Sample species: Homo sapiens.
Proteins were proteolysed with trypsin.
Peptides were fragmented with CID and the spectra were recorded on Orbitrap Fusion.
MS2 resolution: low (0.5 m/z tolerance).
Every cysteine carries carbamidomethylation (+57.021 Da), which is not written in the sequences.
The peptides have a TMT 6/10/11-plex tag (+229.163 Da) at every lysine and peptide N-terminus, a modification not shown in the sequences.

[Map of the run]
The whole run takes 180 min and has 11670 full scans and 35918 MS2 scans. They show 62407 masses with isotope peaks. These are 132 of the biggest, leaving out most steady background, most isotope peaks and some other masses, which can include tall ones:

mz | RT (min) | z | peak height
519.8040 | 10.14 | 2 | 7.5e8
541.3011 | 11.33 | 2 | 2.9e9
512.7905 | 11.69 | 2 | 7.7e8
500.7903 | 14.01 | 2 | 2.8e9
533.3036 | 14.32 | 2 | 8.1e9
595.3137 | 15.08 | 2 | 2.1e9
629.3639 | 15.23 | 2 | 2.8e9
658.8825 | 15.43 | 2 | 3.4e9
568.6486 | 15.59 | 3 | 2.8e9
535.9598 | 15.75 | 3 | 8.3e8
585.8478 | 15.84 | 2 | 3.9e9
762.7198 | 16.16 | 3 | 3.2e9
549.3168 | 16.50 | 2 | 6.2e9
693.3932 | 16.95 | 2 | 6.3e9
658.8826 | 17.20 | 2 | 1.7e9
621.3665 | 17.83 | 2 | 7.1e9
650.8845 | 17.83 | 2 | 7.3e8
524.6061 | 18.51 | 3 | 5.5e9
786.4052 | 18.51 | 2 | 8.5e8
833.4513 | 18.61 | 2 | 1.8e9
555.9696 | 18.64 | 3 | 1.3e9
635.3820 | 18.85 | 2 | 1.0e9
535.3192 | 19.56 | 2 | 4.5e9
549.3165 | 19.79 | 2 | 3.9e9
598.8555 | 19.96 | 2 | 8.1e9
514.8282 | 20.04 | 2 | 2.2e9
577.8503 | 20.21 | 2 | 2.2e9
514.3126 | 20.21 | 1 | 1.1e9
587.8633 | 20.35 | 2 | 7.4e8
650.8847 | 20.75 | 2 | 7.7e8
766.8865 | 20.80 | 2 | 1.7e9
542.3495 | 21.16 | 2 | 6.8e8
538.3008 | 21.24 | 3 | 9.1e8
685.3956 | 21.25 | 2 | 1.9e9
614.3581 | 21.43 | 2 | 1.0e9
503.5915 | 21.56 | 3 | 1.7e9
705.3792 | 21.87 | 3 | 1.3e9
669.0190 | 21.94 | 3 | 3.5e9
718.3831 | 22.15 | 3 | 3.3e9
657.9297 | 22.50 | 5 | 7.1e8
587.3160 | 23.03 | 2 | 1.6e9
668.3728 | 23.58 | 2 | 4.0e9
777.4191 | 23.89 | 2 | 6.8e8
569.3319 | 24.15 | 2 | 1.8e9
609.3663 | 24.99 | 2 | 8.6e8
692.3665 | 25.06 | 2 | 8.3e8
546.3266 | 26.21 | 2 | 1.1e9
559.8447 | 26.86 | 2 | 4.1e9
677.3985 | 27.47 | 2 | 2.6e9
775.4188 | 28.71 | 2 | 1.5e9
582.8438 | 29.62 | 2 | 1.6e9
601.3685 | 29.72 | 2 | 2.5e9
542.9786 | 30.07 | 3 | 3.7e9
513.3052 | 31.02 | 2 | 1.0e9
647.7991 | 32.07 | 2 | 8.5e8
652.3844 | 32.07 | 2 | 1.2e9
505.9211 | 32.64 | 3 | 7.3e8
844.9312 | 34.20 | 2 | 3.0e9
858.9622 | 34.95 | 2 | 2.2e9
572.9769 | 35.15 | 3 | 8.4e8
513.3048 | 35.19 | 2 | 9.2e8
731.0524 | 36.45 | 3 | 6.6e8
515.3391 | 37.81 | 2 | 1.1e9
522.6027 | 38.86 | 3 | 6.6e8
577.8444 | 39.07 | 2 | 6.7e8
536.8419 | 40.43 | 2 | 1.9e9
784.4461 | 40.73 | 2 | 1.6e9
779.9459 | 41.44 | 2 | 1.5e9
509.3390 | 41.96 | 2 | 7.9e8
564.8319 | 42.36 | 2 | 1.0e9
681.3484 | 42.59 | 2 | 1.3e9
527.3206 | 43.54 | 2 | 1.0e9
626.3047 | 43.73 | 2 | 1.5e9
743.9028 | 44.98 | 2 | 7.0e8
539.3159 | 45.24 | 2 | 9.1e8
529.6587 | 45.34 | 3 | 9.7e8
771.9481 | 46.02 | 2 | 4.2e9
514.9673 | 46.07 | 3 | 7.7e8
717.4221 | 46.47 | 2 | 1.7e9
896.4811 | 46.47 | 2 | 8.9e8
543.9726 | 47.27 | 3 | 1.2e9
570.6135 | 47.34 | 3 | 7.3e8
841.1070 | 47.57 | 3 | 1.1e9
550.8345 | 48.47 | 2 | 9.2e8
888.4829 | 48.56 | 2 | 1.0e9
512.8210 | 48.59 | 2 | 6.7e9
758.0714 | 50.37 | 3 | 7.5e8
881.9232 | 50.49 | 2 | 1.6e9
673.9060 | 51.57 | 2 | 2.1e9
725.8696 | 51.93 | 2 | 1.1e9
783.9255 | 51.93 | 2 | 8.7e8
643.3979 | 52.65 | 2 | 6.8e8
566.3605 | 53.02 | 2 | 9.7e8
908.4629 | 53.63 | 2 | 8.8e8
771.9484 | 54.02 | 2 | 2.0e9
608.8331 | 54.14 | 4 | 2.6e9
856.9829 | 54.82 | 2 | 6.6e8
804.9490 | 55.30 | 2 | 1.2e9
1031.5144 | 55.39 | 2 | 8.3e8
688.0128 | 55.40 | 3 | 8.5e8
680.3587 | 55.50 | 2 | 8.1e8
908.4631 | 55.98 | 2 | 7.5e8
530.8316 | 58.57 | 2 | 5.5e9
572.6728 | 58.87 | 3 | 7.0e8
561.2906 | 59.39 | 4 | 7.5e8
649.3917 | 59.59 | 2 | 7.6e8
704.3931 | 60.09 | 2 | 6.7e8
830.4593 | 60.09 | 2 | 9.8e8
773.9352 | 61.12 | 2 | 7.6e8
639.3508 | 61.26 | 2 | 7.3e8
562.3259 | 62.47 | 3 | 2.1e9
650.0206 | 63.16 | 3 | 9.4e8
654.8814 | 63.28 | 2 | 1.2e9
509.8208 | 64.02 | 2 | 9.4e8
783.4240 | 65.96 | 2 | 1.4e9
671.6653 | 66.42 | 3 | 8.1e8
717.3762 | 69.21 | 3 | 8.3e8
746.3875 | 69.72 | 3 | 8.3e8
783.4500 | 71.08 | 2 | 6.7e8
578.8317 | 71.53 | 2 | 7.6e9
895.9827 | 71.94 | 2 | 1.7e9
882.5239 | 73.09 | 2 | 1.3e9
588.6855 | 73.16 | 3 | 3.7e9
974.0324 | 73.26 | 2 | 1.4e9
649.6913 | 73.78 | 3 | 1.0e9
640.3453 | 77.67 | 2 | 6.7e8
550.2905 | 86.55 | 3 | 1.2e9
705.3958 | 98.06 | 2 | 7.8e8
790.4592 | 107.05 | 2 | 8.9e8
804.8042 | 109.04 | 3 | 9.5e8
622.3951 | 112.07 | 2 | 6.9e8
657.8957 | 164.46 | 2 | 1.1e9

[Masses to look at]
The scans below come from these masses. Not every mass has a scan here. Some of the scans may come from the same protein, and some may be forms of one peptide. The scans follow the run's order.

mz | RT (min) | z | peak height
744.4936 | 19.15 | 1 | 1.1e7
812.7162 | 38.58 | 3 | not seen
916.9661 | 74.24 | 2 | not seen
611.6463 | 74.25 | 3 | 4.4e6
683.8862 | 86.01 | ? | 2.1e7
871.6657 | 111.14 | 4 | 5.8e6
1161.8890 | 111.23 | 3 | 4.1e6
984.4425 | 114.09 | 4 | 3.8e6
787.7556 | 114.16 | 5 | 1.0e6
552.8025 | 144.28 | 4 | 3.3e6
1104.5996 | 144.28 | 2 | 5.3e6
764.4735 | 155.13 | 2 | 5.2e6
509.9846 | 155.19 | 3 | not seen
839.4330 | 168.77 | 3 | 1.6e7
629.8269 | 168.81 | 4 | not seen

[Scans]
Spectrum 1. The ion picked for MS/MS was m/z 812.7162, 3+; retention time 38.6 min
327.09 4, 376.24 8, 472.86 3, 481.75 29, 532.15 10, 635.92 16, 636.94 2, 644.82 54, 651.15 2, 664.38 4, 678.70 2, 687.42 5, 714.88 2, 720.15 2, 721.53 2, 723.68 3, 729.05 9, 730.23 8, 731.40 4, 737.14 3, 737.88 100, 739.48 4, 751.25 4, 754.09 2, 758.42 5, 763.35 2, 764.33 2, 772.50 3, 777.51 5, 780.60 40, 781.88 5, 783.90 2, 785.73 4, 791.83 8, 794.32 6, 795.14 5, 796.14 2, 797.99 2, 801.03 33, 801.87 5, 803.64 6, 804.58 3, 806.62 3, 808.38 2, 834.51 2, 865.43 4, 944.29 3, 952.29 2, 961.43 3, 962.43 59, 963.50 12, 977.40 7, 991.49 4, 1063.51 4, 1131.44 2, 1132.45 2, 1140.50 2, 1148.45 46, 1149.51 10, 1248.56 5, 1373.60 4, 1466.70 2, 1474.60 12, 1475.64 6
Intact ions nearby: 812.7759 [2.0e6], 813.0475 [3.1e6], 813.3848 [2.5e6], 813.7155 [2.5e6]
Assignments: 376.24 y1 +K, 664.38 y3 +CQ, 751.25 y4 +S, 808.38 y5 +G, 865.43 y6 +G, 962.43 y7 +P, 481.75 y7++, 1063.51 y8 +T, 532.15 y8++, 644.82 y10++ +PQ, 977.40 b6, 1148.45 b8 +GN, 1373.60 b10 +PQ, 687.42 b10++, 1474.60 b11 +T, 737.88 b11++, 635.92 y10-H2O++, 1131.44 b8-NH3, 729.05 b11-H2O++, 963.50 y7 M+1, 1149.51 b8 M+1, 1475.64 b11 M+1
Potential peptides:
* CSSSYYGNPQTPGGSCQK, probability 99%

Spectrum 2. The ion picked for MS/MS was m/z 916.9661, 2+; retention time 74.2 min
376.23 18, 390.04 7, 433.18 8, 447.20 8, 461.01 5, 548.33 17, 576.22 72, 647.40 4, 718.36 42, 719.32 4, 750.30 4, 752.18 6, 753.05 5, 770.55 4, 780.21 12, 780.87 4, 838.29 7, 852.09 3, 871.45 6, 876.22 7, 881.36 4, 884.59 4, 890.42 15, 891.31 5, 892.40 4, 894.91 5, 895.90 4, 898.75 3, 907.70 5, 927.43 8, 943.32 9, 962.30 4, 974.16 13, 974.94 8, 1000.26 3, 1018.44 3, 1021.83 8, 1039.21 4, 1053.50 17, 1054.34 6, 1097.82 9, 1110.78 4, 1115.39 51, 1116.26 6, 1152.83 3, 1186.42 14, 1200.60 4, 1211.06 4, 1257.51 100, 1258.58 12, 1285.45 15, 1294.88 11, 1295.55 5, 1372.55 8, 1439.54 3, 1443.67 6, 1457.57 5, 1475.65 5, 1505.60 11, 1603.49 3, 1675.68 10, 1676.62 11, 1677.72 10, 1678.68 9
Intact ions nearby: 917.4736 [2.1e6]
Assignments: 376.23 y1 +K, 447.20 y2 +A, 548.33 y3 +T, 647.40 y4 +V, 718.36 y5 +A, 890.42 y7 +GD, 1053.50 y8 +Y, 1200.60 y9 +F, 1257.51 y10 +G, 1372.55 y11 +D, 1443.67 y12 +A, 390.04 b1 +C, 461.01 b2 +A, 576.22 b3 +D, 780.21 b5 +GF, 943.32 b6 +Y, 1000.26 b7 +G, 1115.39 b8 +D, 1186.42 b9 +A, 1285.45 b10 +V, 1457.57 b12 +TA, 1439.54 b12-H2O, 433.18 a2, 752.18 a5, 719.32 y5 M+1, 891.31 y7 M+1, 1054.34 y8 M+1, 1116.26 b8 M+1, 1258.58 y10 M+1
Potential peptides:
* CADGFYGDAVTAK, probability 99%

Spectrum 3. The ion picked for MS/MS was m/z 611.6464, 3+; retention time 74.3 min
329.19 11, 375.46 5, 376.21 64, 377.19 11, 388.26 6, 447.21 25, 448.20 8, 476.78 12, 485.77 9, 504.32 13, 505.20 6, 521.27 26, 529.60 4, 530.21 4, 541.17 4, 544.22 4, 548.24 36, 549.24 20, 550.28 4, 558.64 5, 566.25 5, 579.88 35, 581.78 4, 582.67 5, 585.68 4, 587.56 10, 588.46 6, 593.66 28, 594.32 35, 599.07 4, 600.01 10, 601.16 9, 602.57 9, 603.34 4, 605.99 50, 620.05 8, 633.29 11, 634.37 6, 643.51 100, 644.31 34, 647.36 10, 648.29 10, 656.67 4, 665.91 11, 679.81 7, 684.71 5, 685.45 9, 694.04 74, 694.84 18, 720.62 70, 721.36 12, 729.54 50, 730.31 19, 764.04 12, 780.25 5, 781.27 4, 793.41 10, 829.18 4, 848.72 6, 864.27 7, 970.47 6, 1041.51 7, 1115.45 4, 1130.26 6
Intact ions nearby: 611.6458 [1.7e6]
The same neutral mass as scan 2, in a different charge state and at about the same time. Shared peaks include scan 2's b5, b8, y1, y2, y3 and y4.
Assignments: 376.21 y1 +K, 447.21 y2 +A, 548.24 y3 +T, 647.36 y4 +V, 633.29 b4, 780.25 b5 +F, 1115.45 b8 +YGD, 593.66 b9++ +A, 643.51 b10++ +V, 694.04 b11++ +T, 729.54 b12++ +A, 530.21 y3-H2O, 605.99 p-H2O+++, 377.19 y1 M+1, 448.20 y2 M+1
Potential peptides:
* CADGFYGDAVTAK, probability 98%

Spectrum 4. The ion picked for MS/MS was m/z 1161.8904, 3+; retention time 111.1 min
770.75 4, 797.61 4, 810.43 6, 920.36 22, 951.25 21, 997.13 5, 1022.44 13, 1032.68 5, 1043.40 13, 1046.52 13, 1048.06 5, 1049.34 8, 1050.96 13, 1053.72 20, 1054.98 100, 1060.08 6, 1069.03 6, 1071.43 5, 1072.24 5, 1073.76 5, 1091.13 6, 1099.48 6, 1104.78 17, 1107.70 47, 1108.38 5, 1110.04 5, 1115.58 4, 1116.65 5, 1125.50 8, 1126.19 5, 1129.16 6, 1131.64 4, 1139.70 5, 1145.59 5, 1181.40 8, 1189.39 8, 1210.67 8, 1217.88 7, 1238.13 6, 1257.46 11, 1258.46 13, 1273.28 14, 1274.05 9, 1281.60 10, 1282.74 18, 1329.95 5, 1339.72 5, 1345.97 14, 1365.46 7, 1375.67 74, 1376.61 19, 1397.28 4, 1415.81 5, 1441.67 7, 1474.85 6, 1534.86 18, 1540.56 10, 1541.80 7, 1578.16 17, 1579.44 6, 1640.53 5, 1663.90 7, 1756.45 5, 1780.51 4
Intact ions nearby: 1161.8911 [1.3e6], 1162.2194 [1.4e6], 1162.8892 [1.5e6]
Assignments: 1375.67 y11, 1282.74 y20++, 1534.86 y24++, 1578.16 y25++ +S, 920.36 b6, 1054.98 b15++, 1181.40 b18++ +PVG, 1281.60 b20++ +SL, 1104.78 y8-H2O, 1376.61 y11 M+1
Potential peptides:
* VSPYEDEPCRPCNCDPVGSLSSVCIK, probability 90%

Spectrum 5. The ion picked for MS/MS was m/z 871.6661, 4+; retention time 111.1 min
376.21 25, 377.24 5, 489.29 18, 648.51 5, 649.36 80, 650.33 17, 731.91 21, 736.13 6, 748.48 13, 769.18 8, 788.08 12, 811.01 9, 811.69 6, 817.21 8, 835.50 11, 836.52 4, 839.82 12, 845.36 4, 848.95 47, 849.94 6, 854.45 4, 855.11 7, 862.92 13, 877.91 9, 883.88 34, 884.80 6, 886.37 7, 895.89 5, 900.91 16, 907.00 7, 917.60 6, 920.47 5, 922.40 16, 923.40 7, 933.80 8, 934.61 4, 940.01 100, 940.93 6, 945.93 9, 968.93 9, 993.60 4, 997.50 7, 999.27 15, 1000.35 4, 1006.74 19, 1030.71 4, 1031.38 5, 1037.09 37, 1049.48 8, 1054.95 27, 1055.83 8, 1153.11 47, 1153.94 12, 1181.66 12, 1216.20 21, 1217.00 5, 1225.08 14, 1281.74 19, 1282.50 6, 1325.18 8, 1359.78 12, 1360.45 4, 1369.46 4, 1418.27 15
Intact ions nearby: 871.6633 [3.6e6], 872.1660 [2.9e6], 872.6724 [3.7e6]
The same neutral mass as scan 4, in a different charge state and at about the same time. The peaks in common include that scan's b6, b15++, b18++ and b20++.
Assignments: 376.21 y1 +K, 489.29 y2 +I, 649.36 y3 +C, 748.48 y4 +V, 835.50 y5 +S, 922.40 y6 +S, 920.47 b6, 1049.48 b7 +E, 731.91 b10++ +PCR, 917.60 b13++ +PCN, 997.50 b14++ +C, 1054.95 b15++ +D, 1153.11 b17++ +PV, 1181.66 b18++ +G, 1225.08 b19++ +S, 1281.74 b20++ +L, 1325.18 b21++ +S, 1418.27 b23++ +SV, 1031.38 b7-H2O, 1216.20 b19-H2O++, 1359.78 b22-H2O++, 377.24 y1 M+1, 650.33 y3 M+1, 836.52 y5 M+1, 923.40 y6 M+1
Potential peptides:
* VSPYEDEPCRPCNCDPVGSLSSVCIK, probability 99%

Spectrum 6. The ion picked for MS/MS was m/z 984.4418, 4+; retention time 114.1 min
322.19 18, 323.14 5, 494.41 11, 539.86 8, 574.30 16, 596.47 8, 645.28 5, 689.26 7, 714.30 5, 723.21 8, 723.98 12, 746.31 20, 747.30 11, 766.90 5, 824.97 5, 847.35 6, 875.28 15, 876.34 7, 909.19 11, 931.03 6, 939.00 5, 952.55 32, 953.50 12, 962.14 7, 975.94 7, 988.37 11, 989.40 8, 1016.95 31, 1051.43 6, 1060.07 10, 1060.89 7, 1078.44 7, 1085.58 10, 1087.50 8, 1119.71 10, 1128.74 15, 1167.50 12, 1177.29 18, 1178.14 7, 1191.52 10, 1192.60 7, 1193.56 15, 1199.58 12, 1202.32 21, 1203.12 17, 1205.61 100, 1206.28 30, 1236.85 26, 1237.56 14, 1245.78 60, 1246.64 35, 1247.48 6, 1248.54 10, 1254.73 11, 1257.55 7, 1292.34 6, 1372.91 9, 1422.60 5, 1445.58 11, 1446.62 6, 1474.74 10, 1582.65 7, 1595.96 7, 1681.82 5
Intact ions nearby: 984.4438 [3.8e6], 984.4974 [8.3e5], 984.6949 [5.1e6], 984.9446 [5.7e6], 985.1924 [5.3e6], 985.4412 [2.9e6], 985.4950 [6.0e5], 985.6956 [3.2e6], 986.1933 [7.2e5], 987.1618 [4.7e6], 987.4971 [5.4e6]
Assignments: 322.19 y2 +FR, 689.26 y5 +DHD, 746.31 y6 +G, 875.28 y7 +E, 988.37 y8 +L, 1087.50 y9 +V, 1445.58 y12 +PTC, 723.21 y12++, 766.90 y13++ +S, 1016.95 y18++, 1060.07 y19++ +S, 1177.29 y21++ +PH, 1257.55 y22++ +C, 1372.91 y24++ +CA, 645.28 b5, 847.35 b7 +SD, 1078.44 b9 +CA, 539.86 b9++, 1191.52 b10 +L, 1422.60 b12 +CA, 1582.65 b13 +C, 909.19 b15++ +PH, 952.55 b16++ +S, 1202.32 b21++, 1245.78 b22++ +S, 1205.61 b32+++, 574.30 y4 or b4, 1119.71 b20-H2O++ or y20-H2O++, 1128.74 y20++ or b20++, 747.30 y6 M+1, 876.34 y7 M+1, 1192.60 b10 M+1, 1446.62 y12 M+1
Potential peptides:
* VTGSASDCALCACPHSPPASFSPTCVLEGDHDFR, probability 99%

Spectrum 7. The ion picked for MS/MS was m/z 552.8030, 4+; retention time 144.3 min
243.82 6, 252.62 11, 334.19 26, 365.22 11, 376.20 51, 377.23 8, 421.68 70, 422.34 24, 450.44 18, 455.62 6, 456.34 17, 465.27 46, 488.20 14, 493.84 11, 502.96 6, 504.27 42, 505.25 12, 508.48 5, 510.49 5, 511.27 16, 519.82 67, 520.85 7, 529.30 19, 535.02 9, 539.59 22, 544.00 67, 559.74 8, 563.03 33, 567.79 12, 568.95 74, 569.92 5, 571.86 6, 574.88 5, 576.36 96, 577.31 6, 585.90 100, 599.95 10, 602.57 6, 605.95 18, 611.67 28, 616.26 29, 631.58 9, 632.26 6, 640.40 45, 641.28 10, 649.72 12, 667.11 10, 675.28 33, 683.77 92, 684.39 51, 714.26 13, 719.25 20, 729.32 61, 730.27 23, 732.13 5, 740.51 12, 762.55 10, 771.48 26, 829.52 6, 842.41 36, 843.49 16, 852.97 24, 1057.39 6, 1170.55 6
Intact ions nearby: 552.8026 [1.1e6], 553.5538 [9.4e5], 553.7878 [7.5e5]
Assignments: 376.20 y1 +K, 504.27 y2 +Q, 252.62 y2++, 334.19 y3++ +Y, 455.62 y5++ +EN, 519.82 y6++ +Q, 576.36 y7++ +I, 640.40 y8++ +Q, 683.77 y9++ +S, 740.51 y10++ +L, 616.26 b4, 729.32 b5 +L, 365.22 b5++, 842.41 b6 +L, 465.27 b7++ +S, 1057.39 b8 +Q, 529.30 b8++, 1170.55 b9 +I, 585.90 b9++, 649.72 b10++ +Q, 714.26 b11++ +E, 771.48 b12++ +N, 852.97 b13++ +Y, 456.34 b7-H2O++, 762.55 b12-H2O++, 567.79 y7-NH3++ or y7-H2O++, 377.23 y1 M+1, 505.25 y2 M+1, 730.27 b5 M+1, 843.49 b6 M+1
Potential peptides:
* AAEDLLSQIQENYQK, probability 99%

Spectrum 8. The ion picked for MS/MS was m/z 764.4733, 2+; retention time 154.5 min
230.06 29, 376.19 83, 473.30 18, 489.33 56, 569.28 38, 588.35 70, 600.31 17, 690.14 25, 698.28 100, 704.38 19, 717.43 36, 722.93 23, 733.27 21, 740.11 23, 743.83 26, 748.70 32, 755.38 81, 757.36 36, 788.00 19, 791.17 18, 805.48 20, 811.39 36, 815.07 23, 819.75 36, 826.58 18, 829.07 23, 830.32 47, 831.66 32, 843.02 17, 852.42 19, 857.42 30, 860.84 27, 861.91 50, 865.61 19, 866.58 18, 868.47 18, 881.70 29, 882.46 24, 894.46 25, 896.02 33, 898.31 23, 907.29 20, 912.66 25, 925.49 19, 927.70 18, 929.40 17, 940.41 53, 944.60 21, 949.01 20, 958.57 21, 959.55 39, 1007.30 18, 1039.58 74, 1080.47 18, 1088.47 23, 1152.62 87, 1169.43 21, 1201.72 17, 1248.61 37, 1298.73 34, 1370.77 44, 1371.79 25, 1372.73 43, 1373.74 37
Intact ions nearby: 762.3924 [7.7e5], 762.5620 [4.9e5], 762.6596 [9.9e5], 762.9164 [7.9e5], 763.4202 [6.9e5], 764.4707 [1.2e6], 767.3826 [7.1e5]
Assignments: 376.19 y1 +K, 489.33 y2 +L, 588.35 y3 +V, 717.43 y4 +E, 830.32 y5 +L, 959.55 y6 +E, 1088.47 y7 +E, 1201.72 y8 +L, 569.28 b3 +PLE, 698.28 b4 +E, 811.39 b5 +L, 940.41 b6 +E, 1039.58 b7 +V, 1152.62 b8 +L, 755.38 p-H2O++
Potential peptides:
* PLEELEVLK, probability 99%

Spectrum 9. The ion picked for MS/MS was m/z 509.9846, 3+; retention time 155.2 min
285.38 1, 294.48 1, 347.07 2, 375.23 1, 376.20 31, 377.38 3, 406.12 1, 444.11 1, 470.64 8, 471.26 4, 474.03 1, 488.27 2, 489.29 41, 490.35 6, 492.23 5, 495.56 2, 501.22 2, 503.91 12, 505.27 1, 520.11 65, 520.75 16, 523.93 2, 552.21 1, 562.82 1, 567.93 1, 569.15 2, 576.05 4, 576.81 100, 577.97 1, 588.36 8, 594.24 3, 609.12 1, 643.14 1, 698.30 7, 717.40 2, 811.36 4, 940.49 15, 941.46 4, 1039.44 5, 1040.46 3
Same neutral mass as scan 8, at another charge. Recurring here: that scan's b4, b5, b6, b7, y1, y2, y3 and y4.
Assignments: 376.20 y1 +K, 489.29 y2 +L, 588.36 y3 +V, 717.40 y4 +E, 698.30 b4, 811.36 b5 +L, 940.49 b6 +E, 470.64 b6++, 1039.44 b7 +V, 520.11 b7++, 576.81 b8++ +L, 503.91 p-H2O+++, 377.38 y1 M+1, 490.35 y2 M+1, 941.46 b6 M+1, 1040.46 b7 M+1
Potential peptides:
* PLEELEVLK, probability 99%

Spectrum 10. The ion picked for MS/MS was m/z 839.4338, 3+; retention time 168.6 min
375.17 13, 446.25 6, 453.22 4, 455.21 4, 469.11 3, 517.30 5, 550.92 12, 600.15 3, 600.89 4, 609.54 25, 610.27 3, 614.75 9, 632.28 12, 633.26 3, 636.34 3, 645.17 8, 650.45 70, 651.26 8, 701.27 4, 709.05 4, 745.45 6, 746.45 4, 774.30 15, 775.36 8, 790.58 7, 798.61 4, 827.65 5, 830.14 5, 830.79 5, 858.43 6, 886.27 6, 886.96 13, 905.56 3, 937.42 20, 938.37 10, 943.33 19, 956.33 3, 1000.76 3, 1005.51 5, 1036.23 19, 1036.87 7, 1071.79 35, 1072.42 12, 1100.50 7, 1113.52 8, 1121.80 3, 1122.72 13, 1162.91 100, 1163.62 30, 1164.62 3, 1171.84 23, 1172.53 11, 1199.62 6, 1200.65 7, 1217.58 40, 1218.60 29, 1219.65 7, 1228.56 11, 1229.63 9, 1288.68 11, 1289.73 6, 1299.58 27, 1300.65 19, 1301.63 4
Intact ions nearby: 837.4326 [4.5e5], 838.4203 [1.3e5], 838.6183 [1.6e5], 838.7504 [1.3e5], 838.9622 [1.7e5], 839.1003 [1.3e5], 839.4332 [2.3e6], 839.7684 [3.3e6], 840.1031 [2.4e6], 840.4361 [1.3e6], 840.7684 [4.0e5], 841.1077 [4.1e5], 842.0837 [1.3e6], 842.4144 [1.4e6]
Assignments: 375.17 y3 +TVR, 446.25 y4 +A, 517.30 y5 +A, 632.28 y6 +D, 745.45 y7 +L, 858.43 y8 +L, 1005.51 y9 +F, 1217.58 y11 +PD, 609.54 y11++, 1288.68 y12 +A, 709.05 y13++ +Q, 790.58 y14++ +Y, 774.30 b6, 937.42 b7 +Y, 1100.50 b8 +Y, 550.92 b8++, 1228.56 b9 +Q, 614.75 b9++, 1299.58 b10 +A, 650.45 b10++, 943.33 b15++, 1036.23 b17++ +DA, 1071.79 b18++ +A, 1171.84 b20++ +TV, 1199.62 y11-H2O, 1162.91 b20-H2O++, 1113.52 b19-H2O++ or b19-NH3++, 633.26 y6 M+1, 775.36 b6 M+1, 938.37 b7 M+1, 1218.60 y11 M+1, 1229.63 b9 M+1, 1289.73 y12 M+1, 1300.65 b10 M+1
Potential peptides:
* GTTEGVYYQAPDFLLDAATVR, probability 99%

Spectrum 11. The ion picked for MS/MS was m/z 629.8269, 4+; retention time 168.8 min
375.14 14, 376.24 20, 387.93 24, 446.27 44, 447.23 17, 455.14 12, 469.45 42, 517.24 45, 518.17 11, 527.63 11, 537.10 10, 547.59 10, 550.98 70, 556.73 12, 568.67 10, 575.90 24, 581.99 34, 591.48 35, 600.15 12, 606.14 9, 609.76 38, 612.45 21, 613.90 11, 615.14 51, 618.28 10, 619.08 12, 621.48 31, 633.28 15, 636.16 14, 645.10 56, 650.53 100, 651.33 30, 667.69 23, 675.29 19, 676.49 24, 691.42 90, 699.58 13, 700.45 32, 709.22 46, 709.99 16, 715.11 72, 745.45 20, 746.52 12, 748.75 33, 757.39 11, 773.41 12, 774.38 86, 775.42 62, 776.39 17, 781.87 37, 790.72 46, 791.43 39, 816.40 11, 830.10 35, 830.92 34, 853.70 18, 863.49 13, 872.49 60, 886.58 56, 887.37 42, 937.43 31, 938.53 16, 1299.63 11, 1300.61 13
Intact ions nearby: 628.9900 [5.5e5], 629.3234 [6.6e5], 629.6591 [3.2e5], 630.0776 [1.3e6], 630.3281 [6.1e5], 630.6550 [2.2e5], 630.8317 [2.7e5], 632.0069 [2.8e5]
Same neutral mass as scan 10, in a different charge state and at about the same time. Recurring here: scan 10's b10++, y3, y4, y5, y7, y11++, y13++ and y14++.
Assignments: 375.14 y3 +TVR, 446.27 y4 +A, 517.24 y5 +A, 745.45 y7 +LD, 609.76 y11++, 645.10 y12++ +A, 709.22 y13++ +Q, 790.72 y14++ +Y, 618.28 b4, 675.29 b5 +G, 774.38 b6 +V, 937.43 b7 +Y, 1299.63 b10 +YQA, 650.53 b10++, 830.10 b13++ +PDF, 886.58 b14++ +L, 447.23 y4 M+1, 518.17 y5 M+1, 746.52 y7 M+1, 938.53 b7 M+1
Potential peptides:
* GTTEGVYYQAPDFLLDAATVR, probability 99%

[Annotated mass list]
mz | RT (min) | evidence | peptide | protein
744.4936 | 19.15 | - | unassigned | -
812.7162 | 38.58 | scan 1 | CSSSYYGNPQTPGGSCQK | LAMA1
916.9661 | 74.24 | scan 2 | CADGFYGDAVTAK | LAMA1
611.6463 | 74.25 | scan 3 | CADGFYGDAVTAK | LAMA1
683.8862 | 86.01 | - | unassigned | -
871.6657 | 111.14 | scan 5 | VSPYEDEPCRPCNCDPVGSLSSVCIK | LAMA1
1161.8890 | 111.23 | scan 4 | VSPYEDEPCRPCNCDPVGSLSSVCIK | LAMA1
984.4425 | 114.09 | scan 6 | VTGSASDCALCACPHSPPASFSPTCVLEGDHDFR | LAMA1
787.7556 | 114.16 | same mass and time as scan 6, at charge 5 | VTGSASDCALCACPHSPPASFSPTCVLEGDHDFR | LAMA1
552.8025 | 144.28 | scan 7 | AAEDLLSQIQENYQK | LAMA1
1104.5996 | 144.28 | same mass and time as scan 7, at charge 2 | AAEDLLSQIQENYQK | LAMA1
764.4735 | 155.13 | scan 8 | PLEELEVLK | LAMA1
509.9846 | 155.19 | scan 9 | PLEELEVLK | LAMA1
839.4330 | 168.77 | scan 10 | GTTEGVYYQAPDFLLDAATVR | LAMA1
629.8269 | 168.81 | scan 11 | GTTEGVYYQAPDFLLDAATVR | LAMA1

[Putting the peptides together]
- Scans 1, 2, 3, 4, 5, 6, 7, 8, 9, 10 and 11: 7 peptides of Laminin subunit alpha-1 (LAMA1, P25391). These scans cover residues 386-411, 885-897, 1189-1209, 1442-1475, 1491-1508 and 1724-1747 of its 3075 residues.